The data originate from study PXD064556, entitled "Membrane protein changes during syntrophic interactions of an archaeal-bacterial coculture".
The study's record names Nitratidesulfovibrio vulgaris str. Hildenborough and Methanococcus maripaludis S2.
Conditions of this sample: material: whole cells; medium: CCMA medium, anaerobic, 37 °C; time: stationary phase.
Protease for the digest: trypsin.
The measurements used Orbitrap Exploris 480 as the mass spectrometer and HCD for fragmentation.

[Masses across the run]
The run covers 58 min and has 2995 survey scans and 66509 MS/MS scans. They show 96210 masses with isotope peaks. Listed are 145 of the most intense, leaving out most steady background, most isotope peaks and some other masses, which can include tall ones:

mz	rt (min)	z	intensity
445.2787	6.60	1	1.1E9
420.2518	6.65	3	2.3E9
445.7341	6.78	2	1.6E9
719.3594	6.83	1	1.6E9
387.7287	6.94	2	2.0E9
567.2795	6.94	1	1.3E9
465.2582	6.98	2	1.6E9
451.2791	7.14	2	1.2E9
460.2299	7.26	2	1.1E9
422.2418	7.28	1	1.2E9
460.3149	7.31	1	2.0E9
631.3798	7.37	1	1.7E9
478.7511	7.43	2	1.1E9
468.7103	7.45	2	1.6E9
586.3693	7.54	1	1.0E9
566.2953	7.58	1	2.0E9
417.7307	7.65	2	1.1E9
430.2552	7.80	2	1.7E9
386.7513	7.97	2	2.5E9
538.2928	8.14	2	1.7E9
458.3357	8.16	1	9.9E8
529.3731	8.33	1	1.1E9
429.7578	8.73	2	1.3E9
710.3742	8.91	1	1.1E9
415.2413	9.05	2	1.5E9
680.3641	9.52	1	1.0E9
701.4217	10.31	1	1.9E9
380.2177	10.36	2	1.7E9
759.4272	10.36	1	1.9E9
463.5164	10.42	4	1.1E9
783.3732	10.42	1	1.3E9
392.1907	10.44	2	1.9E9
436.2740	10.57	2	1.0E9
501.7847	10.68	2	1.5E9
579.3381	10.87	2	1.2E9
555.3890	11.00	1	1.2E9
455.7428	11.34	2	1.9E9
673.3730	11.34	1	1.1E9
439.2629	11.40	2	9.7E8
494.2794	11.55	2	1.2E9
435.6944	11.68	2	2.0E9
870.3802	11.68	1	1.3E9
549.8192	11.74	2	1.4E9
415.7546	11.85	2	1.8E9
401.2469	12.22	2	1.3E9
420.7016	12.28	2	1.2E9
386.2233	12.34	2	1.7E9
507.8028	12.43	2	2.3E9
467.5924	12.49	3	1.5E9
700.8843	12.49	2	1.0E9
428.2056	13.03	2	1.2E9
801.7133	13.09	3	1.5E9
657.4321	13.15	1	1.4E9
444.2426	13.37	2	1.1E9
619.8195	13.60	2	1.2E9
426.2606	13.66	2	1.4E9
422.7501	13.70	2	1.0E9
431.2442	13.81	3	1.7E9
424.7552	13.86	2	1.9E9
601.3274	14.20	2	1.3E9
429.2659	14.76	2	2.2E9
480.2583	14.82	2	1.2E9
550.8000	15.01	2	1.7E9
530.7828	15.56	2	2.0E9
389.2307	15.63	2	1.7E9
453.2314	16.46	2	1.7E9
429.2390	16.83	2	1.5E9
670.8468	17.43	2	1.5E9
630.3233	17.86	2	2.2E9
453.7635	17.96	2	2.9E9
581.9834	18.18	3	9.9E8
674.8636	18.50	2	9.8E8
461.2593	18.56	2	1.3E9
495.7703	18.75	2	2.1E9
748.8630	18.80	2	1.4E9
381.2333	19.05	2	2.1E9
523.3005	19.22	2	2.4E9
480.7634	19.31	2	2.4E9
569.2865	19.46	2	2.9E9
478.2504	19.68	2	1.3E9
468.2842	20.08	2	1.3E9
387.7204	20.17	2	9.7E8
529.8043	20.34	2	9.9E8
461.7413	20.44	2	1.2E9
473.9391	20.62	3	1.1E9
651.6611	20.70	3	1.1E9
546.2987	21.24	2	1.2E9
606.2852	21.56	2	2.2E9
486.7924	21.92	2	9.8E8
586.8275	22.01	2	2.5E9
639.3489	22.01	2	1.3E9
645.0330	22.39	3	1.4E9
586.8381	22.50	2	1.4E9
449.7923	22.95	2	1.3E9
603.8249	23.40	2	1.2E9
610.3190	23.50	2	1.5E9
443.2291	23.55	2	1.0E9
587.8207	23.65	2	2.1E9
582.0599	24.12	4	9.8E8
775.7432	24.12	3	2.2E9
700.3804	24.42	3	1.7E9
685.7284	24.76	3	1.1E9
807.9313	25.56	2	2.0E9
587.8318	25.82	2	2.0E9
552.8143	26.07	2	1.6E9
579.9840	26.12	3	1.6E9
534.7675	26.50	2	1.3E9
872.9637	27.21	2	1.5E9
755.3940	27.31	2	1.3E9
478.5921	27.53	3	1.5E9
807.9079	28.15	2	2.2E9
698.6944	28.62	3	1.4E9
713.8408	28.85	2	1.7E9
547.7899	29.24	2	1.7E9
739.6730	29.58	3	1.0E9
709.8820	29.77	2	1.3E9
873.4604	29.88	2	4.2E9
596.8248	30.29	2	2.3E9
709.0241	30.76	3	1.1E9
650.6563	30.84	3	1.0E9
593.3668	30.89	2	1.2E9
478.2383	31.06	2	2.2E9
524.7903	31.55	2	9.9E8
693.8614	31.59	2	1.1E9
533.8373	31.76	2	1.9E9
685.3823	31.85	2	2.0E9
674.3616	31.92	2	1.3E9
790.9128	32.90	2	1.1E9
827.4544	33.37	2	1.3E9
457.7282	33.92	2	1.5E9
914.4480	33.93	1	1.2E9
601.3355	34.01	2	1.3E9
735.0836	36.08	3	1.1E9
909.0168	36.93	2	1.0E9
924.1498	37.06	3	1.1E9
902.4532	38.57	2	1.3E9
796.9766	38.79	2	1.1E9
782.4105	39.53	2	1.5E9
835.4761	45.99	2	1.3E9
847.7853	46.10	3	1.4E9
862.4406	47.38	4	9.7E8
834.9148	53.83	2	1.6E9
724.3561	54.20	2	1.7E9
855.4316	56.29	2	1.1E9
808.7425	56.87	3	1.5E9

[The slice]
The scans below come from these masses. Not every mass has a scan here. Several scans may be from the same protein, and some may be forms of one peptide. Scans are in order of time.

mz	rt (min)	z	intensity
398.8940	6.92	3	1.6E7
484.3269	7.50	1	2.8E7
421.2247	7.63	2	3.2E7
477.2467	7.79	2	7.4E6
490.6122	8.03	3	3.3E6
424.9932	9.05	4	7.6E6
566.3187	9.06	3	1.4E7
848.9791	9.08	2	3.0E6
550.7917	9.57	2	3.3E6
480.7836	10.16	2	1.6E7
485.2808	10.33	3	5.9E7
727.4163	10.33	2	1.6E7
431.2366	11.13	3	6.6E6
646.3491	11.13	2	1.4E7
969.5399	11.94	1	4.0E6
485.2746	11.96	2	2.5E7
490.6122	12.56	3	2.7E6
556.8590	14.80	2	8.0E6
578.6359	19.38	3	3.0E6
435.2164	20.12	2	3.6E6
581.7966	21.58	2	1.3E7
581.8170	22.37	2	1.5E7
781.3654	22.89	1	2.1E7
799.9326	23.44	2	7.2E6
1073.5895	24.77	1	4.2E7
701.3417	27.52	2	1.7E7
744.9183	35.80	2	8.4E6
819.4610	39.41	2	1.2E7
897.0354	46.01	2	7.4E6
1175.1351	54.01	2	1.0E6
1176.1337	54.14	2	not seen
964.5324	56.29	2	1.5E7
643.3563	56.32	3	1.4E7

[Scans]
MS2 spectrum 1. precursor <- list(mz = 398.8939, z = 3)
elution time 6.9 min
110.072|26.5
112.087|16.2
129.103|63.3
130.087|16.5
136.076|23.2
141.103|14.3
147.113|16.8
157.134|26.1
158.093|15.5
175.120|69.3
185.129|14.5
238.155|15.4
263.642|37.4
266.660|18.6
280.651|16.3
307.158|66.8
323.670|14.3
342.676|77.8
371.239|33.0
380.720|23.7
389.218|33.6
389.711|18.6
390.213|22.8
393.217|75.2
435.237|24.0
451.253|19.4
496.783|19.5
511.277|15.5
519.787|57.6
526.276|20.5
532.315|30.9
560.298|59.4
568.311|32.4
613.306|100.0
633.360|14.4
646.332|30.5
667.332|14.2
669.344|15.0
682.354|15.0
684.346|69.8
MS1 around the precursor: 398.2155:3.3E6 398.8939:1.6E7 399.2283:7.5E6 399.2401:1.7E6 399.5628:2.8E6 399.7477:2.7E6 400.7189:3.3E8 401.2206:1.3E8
Peak identities: p-NH3+++ (393.217), y1 (175.120), y8++ (519.787), b4-NH3 (532.315), y5 (646.332), imm. H (110.072), y3 (435.237), b6++ (380.720), imm. Y (136.076), y7++ (451.253), b4-NH3++ (266.660), imm. R-NH3 (112.087), y1-NH3 (158.093), y8-NH3++ (511.277), y5++ (323.670)
Sequence: RHVRPNPYR (confidence 99%)
From: Large ribosomal subunit protein uL24 (rplX, Q72CG9, Nitratidesulfovibrio vulgaris)

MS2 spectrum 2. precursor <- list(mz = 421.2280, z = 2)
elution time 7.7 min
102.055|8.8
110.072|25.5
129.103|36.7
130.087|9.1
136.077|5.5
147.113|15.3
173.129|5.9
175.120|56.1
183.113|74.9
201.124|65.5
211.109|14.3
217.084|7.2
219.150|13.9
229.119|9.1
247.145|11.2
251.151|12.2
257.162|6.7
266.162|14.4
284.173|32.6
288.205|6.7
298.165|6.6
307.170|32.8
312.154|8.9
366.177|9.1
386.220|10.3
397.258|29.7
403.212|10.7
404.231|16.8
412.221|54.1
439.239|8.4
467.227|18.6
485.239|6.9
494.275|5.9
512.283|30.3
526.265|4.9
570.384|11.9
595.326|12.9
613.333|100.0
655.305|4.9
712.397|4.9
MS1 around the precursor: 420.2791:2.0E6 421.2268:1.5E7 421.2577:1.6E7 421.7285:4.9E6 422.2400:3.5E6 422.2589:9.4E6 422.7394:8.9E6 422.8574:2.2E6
Peak identities: y5 (613.333), a2 (201.124), p-H2O++ (412.221), y1-H2O (129.103), y5++ (307.170), y2 (284.173), y4 (512.283), y3 (397.258), imm. H (110.072), int. TDLH (467.227), y1 (147.113), y2-H2O (266.162), b2-H2O (211.109), y5-H2O (595.326), int. LH (251.151), b2 (229.119), y1-NH3 (130.087), int. DLH (366.177), b3-H2O (312.154), a1 (102.055), int. TD (217.084), y5-H2O++ (298.165), y4-H2O (494.275), y6 (712.397)
Sequence: EVTDLHK (confidence 99%)
From: RND efflux system, outer membrane protein, NodT family (DVU_0062, Q72G01, Nitratidesulfovibrio vulgaris)

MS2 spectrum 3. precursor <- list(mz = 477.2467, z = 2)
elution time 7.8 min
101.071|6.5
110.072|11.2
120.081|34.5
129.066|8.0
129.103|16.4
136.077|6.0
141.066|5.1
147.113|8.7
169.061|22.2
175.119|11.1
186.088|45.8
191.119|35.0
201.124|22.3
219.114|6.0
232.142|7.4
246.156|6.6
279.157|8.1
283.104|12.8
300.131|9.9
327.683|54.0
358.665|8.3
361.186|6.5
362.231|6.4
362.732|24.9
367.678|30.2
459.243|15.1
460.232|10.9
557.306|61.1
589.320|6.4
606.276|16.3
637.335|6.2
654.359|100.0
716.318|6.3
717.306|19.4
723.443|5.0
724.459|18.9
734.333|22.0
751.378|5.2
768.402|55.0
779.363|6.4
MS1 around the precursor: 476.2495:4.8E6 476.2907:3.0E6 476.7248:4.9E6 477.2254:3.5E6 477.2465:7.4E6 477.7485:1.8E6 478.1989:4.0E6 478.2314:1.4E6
Peak identities: y6 (654.359), y5 (557.306), y7 (768.402), y6++ (327.683), b2 (186.088), b2-NH3 (169.061), b3-NH3 (283.104), y1 (175.119), b3 (300.131), y5++ (279.157), y2 (232.142), y3 (361.186), imm. Q (101.071), y6-NH3 (637.335), y7-NH3 (751.378)
Sequence: GQNPPVEGR (confidence 99%)
From: RND efflux system, outer membrane protein, NodT family (DVU_0062, Q72G01, Nitratidesulfovibrio vulgaris)

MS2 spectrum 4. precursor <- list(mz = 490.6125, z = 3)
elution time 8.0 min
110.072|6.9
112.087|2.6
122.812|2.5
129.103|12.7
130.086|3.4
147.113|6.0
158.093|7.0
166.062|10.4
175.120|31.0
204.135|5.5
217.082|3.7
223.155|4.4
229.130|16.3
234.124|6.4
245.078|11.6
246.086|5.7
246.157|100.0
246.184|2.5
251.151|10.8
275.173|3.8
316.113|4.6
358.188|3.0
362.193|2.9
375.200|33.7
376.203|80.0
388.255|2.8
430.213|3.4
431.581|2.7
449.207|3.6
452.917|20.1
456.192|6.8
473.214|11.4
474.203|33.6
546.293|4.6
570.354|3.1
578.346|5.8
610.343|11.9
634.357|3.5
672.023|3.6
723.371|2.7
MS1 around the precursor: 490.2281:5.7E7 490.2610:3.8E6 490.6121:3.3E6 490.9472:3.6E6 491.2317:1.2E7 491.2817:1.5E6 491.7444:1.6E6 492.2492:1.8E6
Peak identities: y12+++ (452.917), y1-H2O (129.103), y11++ (610.343), b2 (251.151), imm. H (110.072), y1 (147.113), y2 (204.135), y10++ (546.293), a2 (223.155), y3 (275.173), y6 (634.357), y1-NH3 (130.086), y4 (388.255)
Sequence: IHKDDKVM[+15.9949]VIAGK (confidence 90%)
From: Large ribosomal subunit protein uL24 (rplX, Q72CG9, Nitratidesulfovibrio vulgaris)

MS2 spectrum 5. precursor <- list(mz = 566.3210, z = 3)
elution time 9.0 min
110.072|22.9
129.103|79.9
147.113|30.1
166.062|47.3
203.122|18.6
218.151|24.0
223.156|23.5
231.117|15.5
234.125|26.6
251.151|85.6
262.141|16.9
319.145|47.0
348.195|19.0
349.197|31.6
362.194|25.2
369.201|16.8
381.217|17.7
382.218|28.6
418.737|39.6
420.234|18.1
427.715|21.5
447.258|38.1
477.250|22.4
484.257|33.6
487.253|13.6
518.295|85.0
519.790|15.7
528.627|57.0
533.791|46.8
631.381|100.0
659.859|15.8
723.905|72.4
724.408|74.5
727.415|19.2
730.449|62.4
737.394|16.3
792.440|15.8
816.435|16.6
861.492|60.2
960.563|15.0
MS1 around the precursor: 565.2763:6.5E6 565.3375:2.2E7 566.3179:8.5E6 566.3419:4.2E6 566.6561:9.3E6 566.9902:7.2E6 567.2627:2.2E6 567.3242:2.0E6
Compared with scan 4, the neutral mass is about 227.13 Da heavier. Shared peaks include that scan's b2 and y1. Moved by the same mass, divided by the ion's charge: that scan's y6 to 861.492 (y8 here), y10++ to 659.859 (y12++ here), y11++ to 723.905 (y13++ here), y12+++ to 528.627 (y14+++ here).
Peak identities: y6 (631.381), b2 (251.151), y5 (518.295), y1-H2O (129.103), y13++ iso1 (724.408), y13++ (723.905), y7 (730.449), y8 (861.492), y14+++ (528.627), b9++ (533.791), b7++ (418.737), y4 (447.258), b8++ (484.257), y1 (147.113), a2 (223.156), imm. H (110.072), b4-NH3 (477.250), int. VM-CO (203.122), y2 (262.141), b6++ (369.201), b6 (737.394), y12++ (659.859), y14++ (792.440), int. VM (231.117), y9 (960.563), int. KDDK (487.253)
Sequence: IHKDDKVMVIAGKDK (confidence 99%)
From: Large ribosomal subunit protein uL24 (rplX, Q72CG9, Nitratidesulfovibrio vulgaris)

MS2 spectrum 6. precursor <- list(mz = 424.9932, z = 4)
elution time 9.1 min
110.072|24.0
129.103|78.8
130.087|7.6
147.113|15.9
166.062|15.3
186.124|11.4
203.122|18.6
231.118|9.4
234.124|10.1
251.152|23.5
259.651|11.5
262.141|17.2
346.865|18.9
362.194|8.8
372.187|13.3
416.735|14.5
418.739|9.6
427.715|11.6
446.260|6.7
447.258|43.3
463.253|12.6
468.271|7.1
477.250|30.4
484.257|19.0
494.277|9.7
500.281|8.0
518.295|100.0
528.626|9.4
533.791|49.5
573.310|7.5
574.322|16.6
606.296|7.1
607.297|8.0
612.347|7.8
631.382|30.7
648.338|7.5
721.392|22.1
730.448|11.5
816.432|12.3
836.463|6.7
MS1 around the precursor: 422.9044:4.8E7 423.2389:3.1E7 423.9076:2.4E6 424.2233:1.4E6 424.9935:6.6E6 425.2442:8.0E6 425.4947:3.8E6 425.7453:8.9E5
Same neutral mass as scan 5, at another charge and at about the same time. The peaks in common include that scan's b9++, y1, y2, y4, y5, y6, y7 and y14+++.
Peak identities: y5 (518.295), y1-H2O (129.103), b9++ (533.791), y4 (447.258), y6 (631.382), b4-NH3 (477.250), imm. H (110.072), b2 (251.152), b8++ (484.257), int. VM-CO (203.122), y2 (262.141), y1 (147.113), int. AGKD (372.187), y7 (730.448), y5++ (259.651), int. GK (186.124), b4 (494.277), b7++ (418.739), y14+++ (528.626), int. VM (231.118), y5-H2O (500.281), y1-NH3 (130.087), b7 (836.463)
Sequence: IHKDDKVMVIAGKDK (confidence 99%)
From: Large ribosomal subunit protein uL24 (rplX, Q72CG9, Nitratidesulfovibrio vulgaris)

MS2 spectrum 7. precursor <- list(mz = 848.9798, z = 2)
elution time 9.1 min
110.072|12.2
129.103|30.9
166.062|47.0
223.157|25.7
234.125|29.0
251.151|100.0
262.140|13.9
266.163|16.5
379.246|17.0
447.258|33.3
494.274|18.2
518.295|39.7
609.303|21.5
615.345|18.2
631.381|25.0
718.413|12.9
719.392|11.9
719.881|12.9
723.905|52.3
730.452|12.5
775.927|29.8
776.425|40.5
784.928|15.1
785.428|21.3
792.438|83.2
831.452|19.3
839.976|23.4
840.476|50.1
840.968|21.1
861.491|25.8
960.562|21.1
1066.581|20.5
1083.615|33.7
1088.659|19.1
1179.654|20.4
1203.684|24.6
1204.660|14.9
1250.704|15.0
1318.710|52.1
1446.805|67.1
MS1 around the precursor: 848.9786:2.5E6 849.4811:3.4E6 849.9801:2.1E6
Same neutral mass as scan 6, at another charge and at about the same time. Shared peaks include that scan's b2, b4, y2, y4, y5, y6 and y7.
Peak identities: b2 (251.151), y14++ (792.438), y13 (1446.805), y13++ (723.905), y12 (1318.710), p-NH3++ (840.476), b14++ iso1 (776.425), y5 (518.295), y4 (447.258), y1-H2O (129.103), b14++ (775.927), y8 (861.491), a2 (223.157), y6 (631.381), y11 (1203.684), p-H2O++ (839.976), b5 (609.303), y9 (960.562), b9 (1066.581), b10 (1179.654), y10 (1088.659), b4 (494.274), b3 (379.246), int. HK (266.163), b11 (1250.704), y2 (262.140), b13++ (718.413), y7 (730.452), imm. H (110.072), b6-H2O (719.392)
Sequence: IHKDDKVMVIAGKDK (confidence 99%)
From: Large ribosomal subunit protein uL24 (rplX, Q72CG9, Nitratidesulfovibrio vulgaris)

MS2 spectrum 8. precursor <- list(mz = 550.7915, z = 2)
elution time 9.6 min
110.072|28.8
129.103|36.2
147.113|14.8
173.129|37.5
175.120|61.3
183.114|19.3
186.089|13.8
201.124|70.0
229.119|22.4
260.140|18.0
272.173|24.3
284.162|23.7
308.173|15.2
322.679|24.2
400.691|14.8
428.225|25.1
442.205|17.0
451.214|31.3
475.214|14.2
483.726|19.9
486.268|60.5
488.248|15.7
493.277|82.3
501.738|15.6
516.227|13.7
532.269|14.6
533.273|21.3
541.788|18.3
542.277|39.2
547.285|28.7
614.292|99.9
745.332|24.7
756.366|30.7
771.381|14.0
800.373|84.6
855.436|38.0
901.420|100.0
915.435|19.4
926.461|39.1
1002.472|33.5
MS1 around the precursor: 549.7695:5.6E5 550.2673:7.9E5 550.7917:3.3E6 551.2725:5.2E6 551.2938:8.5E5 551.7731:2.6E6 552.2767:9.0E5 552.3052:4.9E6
Peak identities: y8++ (493.277), a2 (201.124), y1 (175.120), p-NH3++ (542.277), b8 (926.461), y7-NH3 (855.436), y6-NH3 (756.366), y7-NH3++ (428.225), y5++ (322.679), b2 (229.119), p-H2O++ (541.788), y4 (488.248)
Sequence: DIVERSPER (confidence 90%)
From: RND efflux system, outer membrane protein, NodT family (DVU_0062, Q72G01, Nitratidesulfovibrio vulgaris)
Likely also present: VTTWGESHGK, charge 2, m/z 551.27; its peaks: y1 (147.113), y6 (614.292), y7 (800.373), y8 (901.420), y9 (1002.472)

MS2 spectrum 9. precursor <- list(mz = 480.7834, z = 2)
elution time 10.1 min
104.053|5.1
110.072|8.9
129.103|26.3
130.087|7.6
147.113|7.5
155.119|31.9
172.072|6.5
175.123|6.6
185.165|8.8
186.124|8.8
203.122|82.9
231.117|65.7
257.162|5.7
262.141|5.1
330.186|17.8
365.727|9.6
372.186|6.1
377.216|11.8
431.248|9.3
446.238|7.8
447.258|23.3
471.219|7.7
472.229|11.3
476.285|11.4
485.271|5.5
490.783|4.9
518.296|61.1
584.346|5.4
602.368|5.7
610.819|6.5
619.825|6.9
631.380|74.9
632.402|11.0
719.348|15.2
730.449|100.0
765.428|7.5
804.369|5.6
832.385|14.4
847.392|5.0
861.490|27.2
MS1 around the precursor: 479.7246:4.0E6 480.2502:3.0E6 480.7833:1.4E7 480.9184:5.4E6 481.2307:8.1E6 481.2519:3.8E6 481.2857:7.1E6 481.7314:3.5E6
Compared with scan 5, the neutral mass is about 736.39 Da lighter. Shared peaks include scan 5's y1, y2, y4, y5, y6, y7 and y8.
Peak identities: y7 (730.449), a2 (203.122), y6 (631.380), b2 (231.117), y5 (518.296), y8 (861.490), y1-H2O (129.103), y4 (447.258), b3 (330.186), y7++ (365.727), y8++ (431.248), int. GK (186.124), y1-NH3 (130.087), y1 (147.113), int. AGK (257.162), y2 (262.141), imm. M (104.053)
Sequence: VMVIAGKDK (confidence 99%)
From: Large ribosomal subunit protein uL24 (rplX, Q72CG9, Nitratidesulfovibrio vulgaris)

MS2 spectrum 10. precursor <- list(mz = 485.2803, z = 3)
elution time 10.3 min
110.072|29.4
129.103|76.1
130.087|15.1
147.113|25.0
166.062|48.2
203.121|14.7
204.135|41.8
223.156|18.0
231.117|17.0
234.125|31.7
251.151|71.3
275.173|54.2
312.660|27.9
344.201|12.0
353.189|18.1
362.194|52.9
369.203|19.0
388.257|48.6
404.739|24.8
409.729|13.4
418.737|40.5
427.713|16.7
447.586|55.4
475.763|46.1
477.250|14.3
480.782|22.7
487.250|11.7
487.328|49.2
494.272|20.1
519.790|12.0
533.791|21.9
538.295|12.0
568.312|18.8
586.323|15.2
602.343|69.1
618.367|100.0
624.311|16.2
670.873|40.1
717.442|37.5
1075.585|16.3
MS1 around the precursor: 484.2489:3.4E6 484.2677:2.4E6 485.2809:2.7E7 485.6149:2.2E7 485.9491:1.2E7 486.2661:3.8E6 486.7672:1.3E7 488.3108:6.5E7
Compared with scan 4, this peptide measures about 16.00 Da lighter. The peaks in common include that scan's b2, y1, y2, y3 and y4. Shifted by that mass, divided by the ion's charge: that scan's y6 to 618.367, y10++ to 538.295, y11++ to 602.343, y12+++ to 447.586.
Peak identities: y6 (618.367), y1-H2O (129.103), b2 (251.151), y11++ (602.343), y12+++ (447.586), y3 (275.173), y5 (487.328), y4 (388.257), y2 (204.135), b7++ (418.737), y12++ (670.873), y7 (717.442), imm. H (110.072), y1 (147.113), y9++ (480.782), b9++ (533.791), b4 (494.272), b6++ (369.203), a2 (223.156), int. VM (231.117), y10 (1075.585), y1-NH3 (130.087), int. VM-CO (203.121), b4-NH3 (477.250), b7-H2O++ (409.729), y10++ (538.295), int. MVI (344.201), int. KDDK (487.250)
Sequence: IHKDDKVMVIAGK (confidence 99%)
From: Large ribosomal subunit protein uL24 (rplX, Q72CG9, Nitratidesulfovibrio vulgaris)

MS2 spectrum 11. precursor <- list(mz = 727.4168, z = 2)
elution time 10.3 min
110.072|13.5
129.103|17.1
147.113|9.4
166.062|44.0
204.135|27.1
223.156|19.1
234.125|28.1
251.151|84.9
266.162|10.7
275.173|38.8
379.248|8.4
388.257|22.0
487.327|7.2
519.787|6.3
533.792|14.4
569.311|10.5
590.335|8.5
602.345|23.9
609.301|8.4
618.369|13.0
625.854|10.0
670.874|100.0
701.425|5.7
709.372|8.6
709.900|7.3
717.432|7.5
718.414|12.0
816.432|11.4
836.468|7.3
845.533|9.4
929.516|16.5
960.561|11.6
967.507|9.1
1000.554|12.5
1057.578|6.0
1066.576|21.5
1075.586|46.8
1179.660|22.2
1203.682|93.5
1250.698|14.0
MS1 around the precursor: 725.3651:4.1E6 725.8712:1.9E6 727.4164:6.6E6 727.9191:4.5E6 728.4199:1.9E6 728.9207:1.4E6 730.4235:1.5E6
Same neutral mass as scan 10, in a different charge state and at about the same time. The peaks in common include that scan's y3, y4, y5, y6, y7, y10, y11++ and y12++.
Peak identities: y12++ (670.874), y11 (1203.682), b2 (251.151), y10 (1075.586), y3 (275.173), y2 (204.135), y11++ (602.345), b10 (1179.660), y4 (388.257), b9 (1066.576), a2 (223.156), y1-H2O (129.103), b9++ (533.792), b11 (1250.698), imm. H (110.072), y6 (618.369), p-H2O++ (718.414), y9 (960.561), int. HK (266.162), b11++ (625.854), y1 (147.113), y8 (845.533), b8 (967.507), b10++ (590.335), b3 (379.248), b5 (609.301), y7 (717.432), b7 (836.468), y5 (487.327), y10-H2O (1057.578)
Sequence: IHKDDKVMVIAGK (confidence 99%)
From: Large ribosomal subunit protein uL24 (rplX, Q72CG9, Nitratidesulfovibrio vulgaris)

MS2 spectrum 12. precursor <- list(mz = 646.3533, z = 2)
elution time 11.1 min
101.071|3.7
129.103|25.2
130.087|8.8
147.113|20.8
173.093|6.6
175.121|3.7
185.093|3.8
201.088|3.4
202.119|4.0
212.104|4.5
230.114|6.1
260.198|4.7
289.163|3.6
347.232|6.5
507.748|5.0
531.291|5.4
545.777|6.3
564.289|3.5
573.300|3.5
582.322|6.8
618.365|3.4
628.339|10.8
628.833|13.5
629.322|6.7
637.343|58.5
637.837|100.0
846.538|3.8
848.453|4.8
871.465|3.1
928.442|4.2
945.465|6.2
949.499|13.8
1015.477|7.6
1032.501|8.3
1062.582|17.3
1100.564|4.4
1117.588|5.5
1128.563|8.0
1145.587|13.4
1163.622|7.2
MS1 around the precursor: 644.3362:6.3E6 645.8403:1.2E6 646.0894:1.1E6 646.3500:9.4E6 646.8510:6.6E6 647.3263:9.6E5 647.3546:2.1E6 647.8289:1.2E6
Peak identities: p-NH3++ (637.837), p-H2O++ (637.343), y1-H2O (129.103), y1 (147.113), y9 (1062.582), y8 (949.499), b10 (1145.587), y1-NH3 (130.087), b9 (1032.501), b10-NH3 (1128.563), b9-NH3 (1015.477), y10 (1163.622), y10++ (582.322), y3 (347.232), b8 (945.465), b2 (230.114), a10 (1117.588), b9-H2O++ (507.748), y7 (848.453), y2 (260.198), b2-H2O (212.104), b8-NH3 (928.442), a2 (202.119), a1 (101.071), b10++ (573.300), b10-H2O++ (564.289)
Sequence: QTLTSREESLK (confidence 99%)
From: RND efflux system, outer membrane protein, NodT family (DVU_0062, Q72G01, Nitratidesulfovibrio vulgaris)

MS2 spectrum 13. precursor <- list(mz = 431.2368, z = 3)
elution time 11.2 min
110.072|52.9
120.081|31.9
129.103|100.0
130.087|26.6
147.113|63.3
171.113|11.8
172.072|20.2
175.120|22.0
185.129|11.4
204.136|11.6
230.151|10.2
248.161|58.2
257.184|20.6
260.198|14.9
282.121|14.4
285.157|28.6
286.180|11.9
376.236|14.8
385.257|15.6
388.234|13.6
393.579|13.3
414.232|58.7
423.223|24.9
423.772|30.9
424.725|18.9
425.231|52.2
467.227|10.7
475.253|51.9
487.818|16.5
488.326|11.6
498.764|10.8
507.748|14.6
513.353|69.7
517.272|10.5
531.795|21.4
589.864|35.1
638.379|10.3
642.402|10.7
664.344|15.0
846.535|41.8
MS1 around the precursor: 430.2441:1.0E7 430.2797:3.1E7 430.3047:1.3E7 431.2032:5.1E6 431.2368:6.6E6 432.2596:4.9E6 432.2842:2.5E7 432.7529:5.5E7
Peak identities: y1-H2O (129.103), y1 (147.113), p-H2O+++ (425.231), y8++ (475.253), y1-NH3 (130.087), y9++ (531.795), y7++ (424.725), y2 (260.198), b9-H2O++ (507.748)
Sequence: QTLTSREESLK (confidence 99%)
From: RND efflux system, outer membrane protein, NodT family (DVU_0062, Q72G01, Nitratidesulfovibrio vulgaris)

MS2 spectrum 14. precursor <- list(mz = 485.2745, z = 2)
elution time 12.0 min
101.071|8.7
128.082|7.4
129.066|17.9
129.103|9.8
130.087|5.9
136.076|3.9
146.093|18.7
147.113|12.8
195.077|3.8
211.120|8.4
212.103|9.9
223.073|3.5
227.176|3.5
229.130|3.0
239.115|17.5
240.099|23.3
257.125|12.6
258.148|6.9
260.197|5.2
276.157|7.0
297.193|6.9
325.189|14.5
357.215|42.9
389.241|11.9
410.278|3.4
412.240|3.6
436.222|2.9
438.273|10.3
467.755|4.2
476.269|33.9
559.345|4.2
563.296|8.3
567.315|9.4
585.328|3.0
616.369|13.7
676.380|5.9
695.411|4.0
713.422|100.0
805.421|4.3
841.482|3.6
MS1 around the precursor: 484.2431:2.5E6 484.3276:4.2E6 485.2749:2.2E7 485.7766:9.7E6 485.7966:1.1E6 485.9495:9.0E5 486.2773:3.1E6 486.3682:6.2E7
Peak identities: y7 (713.422), y7++ (357.215), p-H2O++ (476.269), b2-NH3 (240.099), b2-H2O (239.115), int. PGGI (325.189), y6 (616.369), y1 (147.113), b2 (257.125), y3 (389.241), int. PGGII (438.273), int. PGG (212.103), y1-H2O (129.103), int. PGGIIE (567.315), a1 (101.071), b6-H2O (563.296), y2 (276.157), y2-H2O (258.148), b7-H2O (676.380), y1-NH3 (130.087), b8-H2O (805.421), y5 (559.345), y7-H2O (695.411), y8 (841.482), y8-H2O++ (412.240), int. II (227.176), a2 (229.130)
Sequence: QQPGGIIEK (confidence 99%)
From: Large ribosomal subunit protein uL24 (rplX, Q72CG9, Nitratidesulfovibrio vulgaris)

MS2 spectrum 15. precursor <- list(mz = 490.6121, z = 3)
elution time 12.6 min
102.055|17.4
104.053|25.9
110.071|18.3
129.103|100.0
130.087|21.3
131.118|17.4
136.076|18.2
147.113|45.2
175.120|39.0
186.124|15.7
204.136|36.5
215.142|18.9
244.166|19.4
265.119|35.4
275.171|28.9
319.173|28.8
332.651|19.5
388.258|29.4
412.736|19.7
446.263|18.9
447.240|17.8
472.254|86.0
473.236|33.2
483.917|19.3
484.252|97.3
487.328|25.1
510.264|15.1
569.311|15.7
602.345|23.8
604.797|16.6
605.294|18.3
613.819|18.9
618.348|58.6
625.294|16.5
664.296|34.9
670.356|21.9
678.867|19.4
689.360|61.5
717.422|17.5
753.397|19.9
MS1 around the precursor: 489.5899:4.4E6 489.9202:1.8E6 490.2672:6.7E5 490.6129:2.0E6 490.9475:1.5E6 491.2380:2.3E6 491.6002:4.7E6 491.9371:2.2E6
The same precursor as scan 4, but 5 min later. A modification may sit on another residue here, which would move the fragments between the two sites. The peaks in common include scan 4's y1, y2, y3 and y4.
Peak identities: y1-H2O (129.103), y1 (147.113), y2 (204.136), y4 (388.258), y3 (275.171), imm. M (104.053), y5 (487.328), y11++ (602.345), y12-NH3++ (670.356), y1-NH3 (130.087), b6 (753.397), y5++ (244.166), y12++ (678.867), imm. H (110.071), y7 (717.422), b5 (625.294), y2-H2O (186.124), b4 (510.264)
Sequence: IH[+15.9949]KDDKVMVIAGK (confidence 90%)
From: Large ribosomal subunit protein uL24 (rplX, Q72CG9, Nitratidesulfovibrio vulgaris)

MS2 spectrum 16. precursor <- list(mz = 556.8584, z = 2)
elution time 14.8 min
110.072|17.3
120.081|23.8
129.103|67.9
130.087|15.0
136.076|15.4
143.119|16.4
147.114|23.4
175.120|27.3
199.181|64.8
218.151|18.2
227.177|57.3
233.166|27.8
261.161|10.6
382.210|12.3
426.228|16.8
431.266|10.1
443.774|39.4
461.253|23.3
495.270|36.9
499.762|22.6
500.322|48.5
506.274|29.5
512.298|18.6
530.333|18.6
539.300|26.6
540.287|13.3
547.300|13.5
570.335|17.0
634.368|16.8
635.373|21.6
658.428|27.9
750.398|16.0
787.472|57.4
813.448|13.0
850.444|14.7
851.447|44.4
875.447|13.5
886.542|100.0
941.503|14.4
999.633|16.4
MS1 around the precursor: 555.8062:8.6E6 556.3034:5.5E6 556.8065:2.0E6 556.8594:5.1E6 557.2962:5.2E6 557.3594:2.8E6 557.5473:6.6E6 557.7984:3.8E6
Peak identities: y8 (886.542), y1-H2O (129.103), a2 (199.181), y7 (787.472), b2 (227.177), y8++ (443.774), y6 (658.428), y1 (147.114), y5 (530.333), y2 (218.151), y9 (999.633), y1-NH3 (130.087), y4 (431.266)
Sequence: ILVEKVNVAK (confidence 99%)
From: Large ribosomal subunit protein uL24 (rplX, Q72CG9, Nitratidesulfovibrio vulgaris)

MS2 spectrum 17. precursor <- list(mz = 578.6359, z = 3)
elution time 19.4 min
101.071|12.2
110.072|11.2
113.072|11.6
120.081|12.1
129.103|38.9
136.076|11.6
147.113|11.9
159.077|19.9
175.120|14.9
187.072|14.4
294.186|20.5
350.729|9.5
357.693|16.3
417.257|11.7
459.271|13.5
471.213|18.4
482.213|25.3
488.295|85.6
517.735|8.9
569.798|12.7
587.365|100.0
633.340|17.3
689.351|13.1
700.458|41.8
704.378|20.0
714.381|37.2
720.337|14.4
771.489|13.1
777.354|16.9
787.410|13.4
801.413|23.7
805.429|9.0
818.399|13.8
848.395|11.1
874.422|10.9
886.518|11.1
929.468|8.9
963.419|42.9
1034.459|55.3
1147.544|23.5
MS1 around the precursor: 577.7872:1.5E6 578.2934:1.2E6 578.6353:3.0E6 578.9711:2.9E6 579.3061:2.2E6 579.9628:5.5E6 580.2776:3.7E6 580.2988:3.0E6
Peak identities: y5 (587.365), y4 (488.295), b9 (1034.459), b8 (963.419), y6 (700.458), y1-H2O (129.103), b8++ (482.213), b10 (1147.544), y5++ (294.186), a2 (159.077), b2 (187.072), b6 (720.337), y7 (771.489), imm. Q (101.071), imm. F (120.081), y1 (147.113), y3 (417.257), y8 (886.518), b7 (848.395), y6++ (350.729), b9++ (517.735)
Sequence: DAFRETQDALVANRK (confidence 90%)
From: RND efflux system, outer membrane protein, NodT family (DVU_0062, Q72G01, Nitratidesulfovibrio vulgaris)

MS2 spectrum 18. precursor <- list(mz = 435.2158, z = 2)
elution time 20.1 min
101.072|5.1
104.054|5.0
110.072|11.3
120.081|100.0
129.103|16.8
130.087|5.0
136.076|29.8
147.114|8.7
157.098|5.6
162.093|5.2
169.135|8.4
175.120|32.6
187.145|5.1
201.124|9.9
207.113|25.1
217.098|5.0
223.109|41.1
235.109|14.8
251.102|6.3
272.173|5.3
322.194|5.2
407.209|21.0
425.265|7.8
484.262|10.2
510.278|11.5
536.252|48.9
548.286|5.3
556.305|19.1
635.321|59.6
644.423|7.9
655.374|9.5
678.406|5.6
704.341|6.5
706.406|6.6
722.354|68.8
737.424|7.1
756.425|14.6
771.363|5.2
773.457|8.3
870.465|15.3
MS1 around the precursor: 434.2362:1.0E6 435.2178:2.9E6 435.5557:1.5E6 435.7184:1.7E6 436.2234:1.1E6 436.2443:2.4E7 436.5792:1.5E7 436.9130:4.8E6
Peak identities: imm. F (120.081), y6 (722.354), y5 (635.321), y4 (536.252), y1 (175.120), a2 (207.113), y3 (407.209), b2 (235.109), y6-H2O (704.341), imm. M (104.054), b2-H2O (217.098)
Sequence: FSVEMTR (confidence 99%)
From: Sugar fermentation stimulation protein homolog (sfsA, P61663, Nitratidesulfovibrio vulgaris)
Likely also present: SYSPNTVMHLR, charge 3, m/z 435.55; its peaks: b2 (251.102), y3 (425.265), y4 (556.305), y5 (655.374), y6 (756.425), y7 (870.465)

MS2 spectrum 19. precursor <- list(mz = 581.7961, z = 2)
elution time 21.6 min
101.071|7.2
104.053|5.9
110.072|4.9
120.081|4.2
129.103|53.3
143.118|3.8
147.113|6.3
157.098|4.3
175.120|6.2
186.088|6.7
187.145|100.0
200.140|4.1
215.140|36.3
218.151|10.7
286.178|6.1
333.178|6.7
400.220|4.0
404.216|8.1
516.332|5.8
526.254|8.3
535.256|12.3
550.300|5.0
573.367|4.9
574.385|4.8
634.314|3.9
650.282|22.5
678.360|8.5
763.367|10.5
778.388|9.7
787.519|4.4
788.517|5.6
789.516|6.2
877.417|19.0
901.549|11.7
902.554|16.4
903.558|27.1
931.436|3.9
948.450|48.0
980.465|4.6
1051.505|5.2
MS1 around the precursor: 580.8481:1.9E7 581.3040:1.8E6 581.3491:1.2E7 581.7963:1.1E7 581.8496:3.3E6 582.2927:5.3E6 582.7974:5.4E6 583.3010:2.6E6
Peak identities: a2 (187.145), y1-H2O (129.103), y9 (948.450), b2 (215.140), y6 (650.282), y8 (877.417), y5 (535.256), y2 (218.151), y7 (763.367), y4 (404.216), int. AN (186.088), y3 (333.178), y1 (147.113), b3 (286.178), imm. M (104.053), y2-H2O (200.140), b4 (400.220)
Sequence: TLANIDMADAK (confidence 99%)
From: RND efflux system, outer membrane protein, NodT family (DVU_0062, Q72G01, Nitratidesulfovibrio vulgaris)

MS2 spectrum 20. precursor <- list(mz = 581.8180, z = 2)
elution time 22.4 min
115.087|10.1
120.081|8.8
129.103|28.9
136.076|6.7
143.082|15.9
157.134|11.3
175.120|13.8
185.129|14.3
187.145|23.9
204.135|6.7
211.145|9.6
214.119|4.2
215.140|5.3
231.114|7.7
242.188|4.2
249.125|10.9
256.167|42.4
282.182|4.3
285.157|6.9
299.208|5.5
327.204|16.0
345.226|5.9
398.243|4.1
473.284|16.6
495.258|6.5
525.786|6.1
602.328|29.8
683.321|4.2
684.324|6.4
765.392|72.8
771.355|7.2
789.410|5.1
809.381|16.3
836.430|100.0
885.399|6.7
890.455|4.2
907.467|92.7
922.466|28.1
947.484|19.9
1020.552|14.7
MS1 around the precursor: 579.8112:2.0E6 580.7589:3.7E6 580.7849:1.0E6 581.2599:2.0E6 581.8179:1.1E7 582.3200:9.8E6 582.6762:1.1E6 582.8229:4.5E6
Peak identities: y7 (836.430), y8 (907.467), y6 (765.392), b3 (256.167), y5 (602.328), y4 (473.284), b4 (327.204), b2 (143.082), y9 (1020.552), int. AL (185.129), y1 (175.120), int. AL-CO (157.134), a2 (115.087), imm. Y (136.076), y3 (345.226), a4 (299.208), b5 (398.243)
Sequence: AALAAYEQAVR (confidence 99%)
From: RND efflux system, outer membrane protein, NodT family (DVU_0062, Q72G01, Nitratidesulfovibrio vulgaris)

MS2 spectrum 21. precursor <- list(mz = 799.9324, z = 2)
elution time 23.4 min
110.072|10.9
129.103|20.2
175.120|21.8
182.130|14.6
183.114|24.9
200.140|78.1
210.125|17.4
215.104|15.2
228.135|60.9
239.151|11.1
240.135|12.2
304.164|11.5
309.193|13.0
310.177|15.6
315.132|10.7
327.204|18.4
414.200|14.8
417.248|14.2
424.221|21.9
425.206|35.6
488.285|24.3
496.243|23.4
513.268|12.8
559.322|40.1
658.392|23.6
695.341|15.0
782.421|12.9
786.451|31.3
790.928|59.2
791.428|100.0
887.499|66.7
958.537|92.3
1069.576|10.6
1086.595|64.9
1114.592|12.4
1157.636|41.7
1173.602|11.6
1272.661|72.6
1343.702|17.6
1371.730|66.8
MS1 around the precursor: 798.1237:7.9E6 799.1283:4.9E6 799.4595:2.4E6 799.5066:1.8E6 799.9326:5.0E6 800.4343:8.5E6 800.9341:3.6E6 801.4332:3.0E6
Peak identities: p-H2O++ iso1 (791.428), y9 (958.537), a2 (200.140), y12 (1272.661), y13 (1371.730), y8 (887.499), y10 (1086.595), b2 (228.135), p-H2O++ (790.928), y11 (1157.636), y5 (559.322), b4-NH3 (425.206), y7 (786.451), y4 (488.285), y6 (658.392), b5-NH3 (496.243), b4-H2O (424.221), y1 (175.120), b3 (327.204), b2-H2O (210.125), b3-NH3 (310.177), int. VD (215.104), b7-NH3 (695.341), int. VDAQ (414.200), y3 (417.248), b3-H2O (309.193), b5 (513.268), y2 (304.164), int. DAQ (315.132), y10-NH3 (1069.576)
Sequence: QVVDAQATQVAALER (confidence 99%)
From: RND efflux system, outer membrane protein, NodT family (DVU_0062, Q72G01, Nitratidesulfovibrio vulgaris)

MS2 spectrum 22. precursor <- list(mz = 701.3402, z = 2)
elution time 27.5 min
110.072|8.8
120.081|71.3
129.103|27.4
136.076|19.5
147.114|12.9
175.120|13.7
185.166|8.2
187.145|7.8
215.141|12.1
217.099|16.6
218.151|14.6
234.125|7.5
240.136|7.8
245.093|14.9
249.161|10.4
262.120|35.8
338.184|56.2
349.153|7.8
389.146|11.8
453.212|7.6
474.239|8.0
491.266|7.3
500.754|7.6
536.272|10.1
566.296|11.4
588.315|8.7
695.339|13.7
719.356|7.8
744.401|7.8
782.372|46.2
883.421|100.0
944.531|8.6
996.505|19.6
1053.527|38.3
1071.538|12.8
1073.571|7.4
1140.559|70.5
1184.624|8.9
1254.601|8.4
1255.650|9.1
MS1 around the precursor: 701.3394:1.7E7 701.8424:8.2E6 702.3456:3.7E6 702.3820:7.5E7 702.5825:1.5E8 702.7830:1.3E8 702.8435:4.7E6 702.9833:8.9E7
Peak identities: y7 (883.421), imm. F (120.081), y10 (1140.559), y2 (338.184), y6 (782.372), y9 (1053.527), b2 (262.120), y8 (996.505), imm. Y (136.076), b2-NH3 (245.093), y5 (695.339), y1 (175.120), int. LT (215.141), b4-NH3 (389.146), y4 (566.296), y11 (1254.601), int. LT-CO (187.145), b3 (349.153), y3 (453.212), a2 (234.125)
Sequence: FNSGLTSELDYR (confidence 99%)
From: RND efflux system, outer membrane protein, NodT family (DVU_0062, Q72G01, Nitratidesulfovibrio vulgaris)

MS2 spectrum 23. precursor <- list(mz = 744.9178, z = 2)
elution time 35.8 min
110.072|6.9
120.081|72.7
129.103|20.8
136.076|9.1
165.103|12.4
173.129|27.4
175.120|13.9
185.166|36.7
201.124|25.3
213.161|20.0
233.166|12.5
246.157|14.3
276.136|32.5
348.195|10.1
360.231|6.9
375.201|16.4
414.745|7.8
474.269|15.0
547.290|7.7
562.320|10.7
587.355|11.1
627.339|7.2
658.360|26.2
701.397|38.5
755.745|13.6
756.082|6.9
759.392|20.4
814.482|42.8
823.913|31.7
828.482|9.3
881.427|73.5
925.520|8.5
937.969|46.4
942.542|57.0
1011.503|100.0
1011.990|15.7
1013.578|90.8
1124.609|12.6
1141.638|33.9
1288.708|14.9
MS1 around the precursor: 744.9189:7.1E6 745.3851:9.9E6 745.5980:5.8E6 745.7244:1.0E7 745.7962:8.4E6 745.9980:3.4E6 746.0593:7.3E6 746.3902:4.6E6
Peak identities: y9 (1013.578), imm. F (120.081), y8 (942.542), y7 (814.482), y6 (701.397), int. LV-CO (185.166), y10 (1141.638), int. FQ (276.136), a2 (173.129), b2 (201.124), int. LV (213.161), y3 (375.201), y4 (474.269), y11 (1288.708), y2 (246.157), y1 (175.120), y10-NH3 (1124.609), y5 (587.355), y10-H2O++ (562.320), b3 (348.195), y8-NH3 (925.520), b5 (547.290)
Sequence: SLFQAQLNLVEAR (confidence 99%)
From: RND efflux system, outer membrane protein, NodT family (DVU_0062, Q72G01, Nitratidesulfovibrio vulgaris)

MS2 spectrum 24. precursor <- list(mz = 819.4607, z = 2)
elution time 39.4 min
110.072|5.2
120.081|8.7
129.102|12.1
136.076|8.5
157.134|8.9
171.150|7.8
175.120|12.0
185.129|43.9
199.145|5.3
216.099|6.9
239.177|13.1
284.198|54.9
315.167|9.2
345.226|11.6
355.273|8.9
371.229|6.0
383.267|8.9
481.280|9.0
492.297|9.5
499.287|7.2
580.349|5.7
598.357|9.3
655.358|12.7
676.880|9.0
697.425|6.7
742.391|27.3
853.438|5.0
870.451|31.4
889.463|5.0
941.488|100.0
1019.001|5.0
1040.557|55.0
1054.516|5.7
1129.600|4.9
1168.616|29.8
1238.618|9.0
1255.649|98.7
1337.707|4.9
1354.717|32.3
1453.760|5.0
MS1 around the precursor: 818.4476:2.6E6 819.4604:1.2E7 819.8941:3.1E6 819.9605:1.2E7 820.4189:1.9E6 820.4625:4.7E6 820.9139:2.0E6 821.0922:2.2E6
Peak identities: y8 (941.488), y11 (1255.649), y9 (1040.557), b3 (284.198), b2 (185.129), y12 (1354.717), y7 (870.451), y10 (1168.616), y6 (742.391), y5 (655.358), y1 (175.120), y3 (345.226), y4 (492.297), b6 (598.357), int. VSQ (315.167), y11-NH3 (1238.618), a4 (355.273), b4 (383.267), a2 (157.134), imm. F (120.081), imm. Y (136.076), int. VV-CO (171.150), int. SQ (216.099), b7 (697.425), b6-H2O (580.349), int. VV (199.145), b11-NH3 (1129.600)
Sequence: LAVVSQVAQSYFGLR (confidence 99%)
From: RND efflux system, outer membrane protein, NodT family (DVU_0062, Q72G01, Nitratidesulfovibrio vulgaris)

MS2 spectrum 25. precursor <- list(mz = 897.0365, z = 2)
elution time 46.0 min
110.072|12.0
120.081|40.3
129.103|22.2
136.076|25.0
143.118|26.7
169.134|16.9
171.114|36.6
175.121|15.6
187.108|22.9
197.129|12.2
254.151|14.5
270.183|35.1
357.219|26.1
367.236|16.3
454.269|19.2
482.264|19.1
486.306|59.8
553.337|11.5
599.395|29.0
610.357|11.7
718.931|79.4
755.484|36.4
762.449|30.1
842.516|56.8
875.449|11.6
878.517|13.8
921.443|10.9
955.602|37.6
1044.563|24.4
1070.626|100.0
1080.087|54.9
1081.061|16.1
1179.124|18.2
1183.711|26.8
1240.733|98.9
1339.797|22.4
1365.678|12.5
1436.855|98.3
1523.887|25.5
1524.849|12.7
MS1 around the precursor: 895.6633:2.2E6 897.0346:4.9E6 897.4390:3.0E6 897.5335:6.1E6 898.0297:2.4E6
Peak identities: y10 (1070.626), y12 (1240.733), y14 (1436.855), y14++ (718.931), y4 (486.306), y8 (842.516), y9 (955.602), b2 (171.114), y7 (755.484), b3 (270.183), y15++ (762.449), y5 (599.395), y11 (1183.711), a2 (143.118), b4 (357.219), y15 (1523.887), int. VS (187.108), y13 (1339.797), b5 (454.269), int. PVGID (482.264), int. PV-CO (169.134), int. PVGI (367.236), y1 (175.121), int. PVG (254.151), int. PV (197.129), b7 (610.357), b6 (553.337)
Sequence: GIVSPVGIDLSGVLPLTR (confidence 99%)
From: Sugar fermentation stimulation protein homolog (sfsA, P61663, Nitratidesulfovibrio vulgaris)

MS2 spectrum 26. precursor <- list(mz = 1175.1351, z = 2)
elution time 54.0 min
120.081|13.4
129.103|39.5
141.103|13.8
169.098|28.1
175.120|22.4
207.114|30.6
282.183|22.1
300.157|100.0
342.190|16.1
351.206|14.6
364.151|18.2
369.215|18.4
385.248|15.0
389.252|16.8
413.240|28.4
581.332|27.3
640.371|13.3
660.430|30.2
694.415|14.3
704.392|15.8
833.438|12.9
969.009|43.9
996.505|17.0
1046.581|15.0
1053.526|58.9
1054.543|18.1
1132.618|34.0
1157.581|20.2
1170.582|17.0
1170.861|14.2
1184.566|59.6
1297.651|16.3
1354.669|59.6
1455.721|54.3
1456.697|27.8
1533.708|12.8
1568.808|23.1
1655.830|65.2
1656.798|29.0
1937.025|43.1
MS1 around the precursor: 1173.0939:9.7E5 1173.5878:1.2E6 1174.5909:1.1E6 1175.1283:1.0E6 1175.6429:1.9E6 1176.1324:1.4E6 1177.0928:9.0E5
Peak identities: b3 (300.157), y15 (1655.830), y10 (1184.566), y12 (1354.669), y9 (1053.526), y13 (1455.721), y18++ (969.009), y18 (1937.025), b4 (413.240), int. PA (169.098), b6 (581.332), y14 (1568.808), y1 (175.120), int. LPA (282.183), int. PAIS (369.215), y8 (996.505), y3 (389.252), y11 (1297.651), y6 (704.392), a4 (385.248), b7 (694.415), int. PA-CO (141.103), y7 (833.438)
Sequence: ADLLPAISLTGLMGYESIDLTR (confidence 99%)
From: RND efflux system, outer membrane protein, NodT family (DVU_0062, Q72G01, Nitratidesulfovibrio vulgaris)

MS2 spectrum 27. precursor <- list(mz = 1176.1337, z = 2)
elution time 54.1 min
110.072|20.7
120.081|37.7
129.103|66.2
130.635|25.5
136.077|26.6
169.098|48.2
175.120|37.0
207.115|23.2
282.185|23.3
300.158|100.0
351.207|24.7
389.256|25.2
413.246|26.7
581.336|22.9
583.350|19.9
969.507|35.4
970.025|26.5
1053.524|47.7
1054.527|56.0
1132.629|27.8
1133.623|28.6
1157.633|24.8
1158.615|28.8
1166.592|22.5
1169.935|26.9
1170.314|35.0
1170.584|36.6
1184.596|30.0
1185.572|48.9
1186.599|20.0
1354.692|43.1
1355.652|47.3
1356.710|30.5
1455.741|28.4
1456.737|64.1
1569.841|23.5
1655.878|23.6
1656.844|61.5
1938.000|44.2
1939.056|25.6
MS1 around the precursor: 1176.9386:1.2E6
Peak identities: b3 (300.158), y13 iso1 (1456.737), y9 iso1 (1054.527), y9 (1053.524), y12 (1354.692), y1 (175.120), y10 (1184.596), y13 (1455.741), b4 (413.246), imm. Y (136.077), y3 (389.256), y15 (1655.878), int. LPA (282.185), b6 (581.336), p-NH3++ (1166.592), int. PAISLT (583.350)
Sequence: ADLLPAISLTGLMGYESIDLTR at M+2 (confidence 90%)
From: RND efflux system, outer membrane protein, NodT family (DVU_0062, Q72G01, Nitratidesulfovibrio vulgaris)

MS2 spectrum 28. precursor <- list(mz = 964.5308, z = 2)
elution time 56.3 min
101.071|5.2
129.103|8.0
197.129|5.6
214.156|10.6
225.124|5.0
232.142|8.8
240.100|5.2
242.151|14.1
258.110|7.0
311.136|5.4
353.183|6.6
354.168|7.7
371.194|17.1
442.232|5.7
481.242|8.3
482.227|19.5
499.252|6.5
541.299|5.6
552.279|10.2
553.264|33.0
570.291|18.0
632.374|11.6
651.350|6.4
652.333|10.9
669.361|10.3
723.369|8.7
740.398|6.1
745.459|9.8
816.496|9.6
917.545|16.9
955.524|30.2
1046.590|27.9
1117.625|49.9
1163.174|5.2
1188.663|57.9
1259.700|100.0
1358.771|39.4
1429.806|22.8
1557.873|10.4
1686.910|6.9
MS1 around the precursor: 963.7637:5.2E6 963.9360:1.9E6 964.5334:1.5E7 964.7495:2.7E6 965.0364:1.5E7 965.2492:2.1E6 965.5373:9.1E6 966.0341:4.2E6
Peak identities: y13 (1259.700), y12 (1188.663), y11 (1117.625), y14 (1358.771), b5-NH3 (553.264), p-H2O++ (955.524), y10 (1046.590), y15 (1429.806), b4-NH3 (482.227), b5 (570.291), b3 (371.194), y9 (917.545), b2 (242.151), y6 (632.374), b6-NH3 (652.333), a2 (214.156), y16 (1557.873), b6 (669.361), b5-H2O (552.279), y7 (745.459), y8 (816.496), y2 (232.142), b7-NH3 (723.369), b4-H2O (481.242), b3-NH3 (354.168), int. EQ (258.110), y17 (1686.910), b3-H2O (353.183), b4 (499.252), b6-H2O (651.350), b7 (740.398), int. LEQA (442.232), int. EQ-H2O (240.100), a1 (101.071), b2-NH3 (225.124)
Sequence: QLEQAVAAAETALSSLLGR (confidence 99%)
From: RND efflux system, outer membrane protein, NodT family (DVU_0062, Q72G01, Nitratidesulfovibrio vulgaris)

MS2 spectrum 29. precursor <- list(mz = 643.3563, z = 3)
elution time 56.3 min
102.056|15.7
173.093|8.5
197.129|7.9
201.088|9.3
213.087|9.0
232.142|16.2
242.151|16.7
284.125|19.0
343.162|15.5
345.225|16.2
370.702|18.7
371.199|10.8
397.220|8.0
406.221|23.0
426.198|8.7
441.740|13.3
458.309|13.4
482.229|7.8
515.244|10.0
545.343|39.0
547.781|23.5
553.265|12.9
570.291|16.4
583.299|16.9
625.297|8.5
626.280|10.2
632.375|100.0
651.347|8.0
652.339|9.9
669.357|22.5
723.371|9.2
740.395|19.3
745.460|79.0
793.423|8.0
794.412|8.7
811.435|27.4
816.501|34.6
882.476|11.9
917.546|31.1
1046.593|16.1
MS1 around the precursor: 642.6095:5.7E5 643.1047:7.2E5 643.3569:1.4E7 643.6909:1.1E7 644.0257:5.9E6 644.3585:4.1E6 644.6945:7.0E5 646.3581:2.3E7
The same neutral mass as scan 28, in a different charge state and at about the same time. Recurring here: that scan's b6, b7, y2, y6, y7, y8, y9 and y10.
Peak identities: y6 (632.375), y7 (745.460), y5 (545.343), y8 (816.501), y9 (917.546), b8 (811.435), b6 (669.357), b7 (740.395), b2 (242.151), b5 (570.291), y3 (345.225), y2 (232.142), y10 (1046.593), imm. E (102.056), int. AAAE (343.162), y4 (458.309), b5-NH3 (553.265), b9 (882.476), b3 (371.199), b6-NH3 (652.339), int. AE (201.088), b7-NH3 (723.371), b8-NH3 (794.412), int. TA (173.093), b6-H2O (651.347), b8-H2O (793.423), b4-NH3 (482.229)
Sequence: QLEQAVAAAETALSSLLGR (confidence 99%)
From: RND efflux system, outer membrane protein, NodT family (DVU_0062, Q72G01, Nitratidesulfovibrio vulgaris)

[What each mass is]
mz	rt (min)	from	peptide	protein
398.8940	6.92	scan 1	RHVRPNPYR	rplX
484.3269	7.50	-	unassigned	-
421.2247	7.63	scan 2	EVTDLHK	RND efflux system, outer membrane protein, NodT family (Q72G01)
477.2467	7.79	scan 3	GQNPPVEGR	RND efflux system, outer membrane protein, NodT family (Q72G01)
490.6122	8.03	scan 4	IHKDDKVM[+15.9949]VIAGK	rplX
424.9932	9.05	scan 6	IHKDDKVMVIAGKDK	rplX
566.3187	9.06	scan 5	IHKDDKVMVIAGKDK	rplX
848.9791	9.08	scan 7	IHKDDKVMVIAGKDK	rplX
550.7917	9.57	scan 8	DIVERSPER	RND efflux system, outer membrane protein, NodT family (Q72G01)
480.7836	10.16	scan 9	VMVIAGKDK	rplX
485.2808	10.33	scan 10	IHKDDKVMVIAGK	rplX
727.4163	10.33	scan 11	IHKDDKVMVIAGK	rplX
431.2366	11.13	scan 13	QTLTSREESLK	RND efflux system, outer membrane protein, NodT family (Q72G01)
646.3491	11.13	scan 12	QTLTSREESLK	RND efflux system, outer membrane protein, NodT family (Q72G01)
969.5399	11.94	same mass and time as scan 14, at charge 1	QQPGGIIEK	rplX
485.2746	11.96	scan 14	QQPGGIIEK	rplX
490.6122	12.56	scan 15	IH[+15.9949]KDDKVMVIAGK	rplX
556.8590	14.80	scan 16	ILVEKVNVAK	rplX
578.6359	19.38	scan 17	DAFRETQDALVANRK	RND efflux system, outer membrane protein, NodT family (Q72G01)
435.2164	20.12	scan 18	FSVEMTR	sfsA
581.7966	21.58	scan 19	TLANIDMADAK	RND efflux system, outer membrane protein, NodT family (Q72G01)
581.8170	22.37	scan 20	AALAAYEQAVR	RND efflux system, outer membrane protein, NodT family (Q72G01)
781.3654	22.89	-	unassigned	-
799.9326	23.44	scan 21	QVVDAQATQVAALER	RND efflux system, outer membrane protein, NodT family (Q72G01)
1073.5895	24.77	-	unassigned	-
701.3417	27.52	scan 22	FNSGLTSELDYR	RND efflux system, outer membrane protein, NodT family (Q72G01)
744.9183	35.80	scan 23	SLFQAQLNLVEAR	RND efflux system, outer membrane protein, NodT family (Q72G01)
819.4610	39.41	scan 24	LAVVSQVAQSYFGLR	RND efflux system, outer membrane protein, NodT family (Q72G01)
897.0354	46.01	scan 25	GIVSPVGIDLSGVLPLTR	sfsA
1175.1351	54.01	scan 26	ADLLPAISLTGLMGYESIDLTR	RND efflux system, outer membrane protein, NodT family (Q72G01)
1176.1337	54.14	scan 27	ADLLPAISLTGLMGYESIDLTR at M+2	RND efflux system, outer membrane protein, NodT family (Q72G01)
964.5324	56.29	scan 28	QLEQAVAAAETALSSLLGR	RND efflux system, outer membrane protein, NodT family (Q72G01)
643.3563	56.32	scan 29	QLEQAVAAAETALSSLLGR	RND efflux system, outer membrane protein, NodT family (Q72G01)

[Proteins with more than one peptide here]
- Scans 1, 4, 5, 6, 7, 9, 10, 11, 14, 15 and 16: 6 peptides of Large ribosomal subunit protein uL24 (rplX, Q72CG9, Nitratidesulfovibrio vulgaris). These scans cover residues 6-20 and 36-63 of its 107 residues.
- Scans 2, 3, 8, 12, 13, 17, 19, 20, 21, 22, 23, 24, 26, 27, 28 and 29: 13 peptides of RND efflux system, outer membrane protein, NodT family (DVU_0062, Q72G01, Nitratidesulfovibrio vulgaris). These scans cover residues 113-128, 166-180, 191-201, 207-218, 233-251, 255-263, 310-331, 356-366, 369-394, 397-411 and 436-448 of its 504 residues.
- Scans 18 and 25: 2 peptides of Sugar fermentation stimulation protein homolog (sfsA, P61663, Nitratidesulfovibrio vulgaris). These scans cover residues 24-30 and 223-240 of its 242 residues.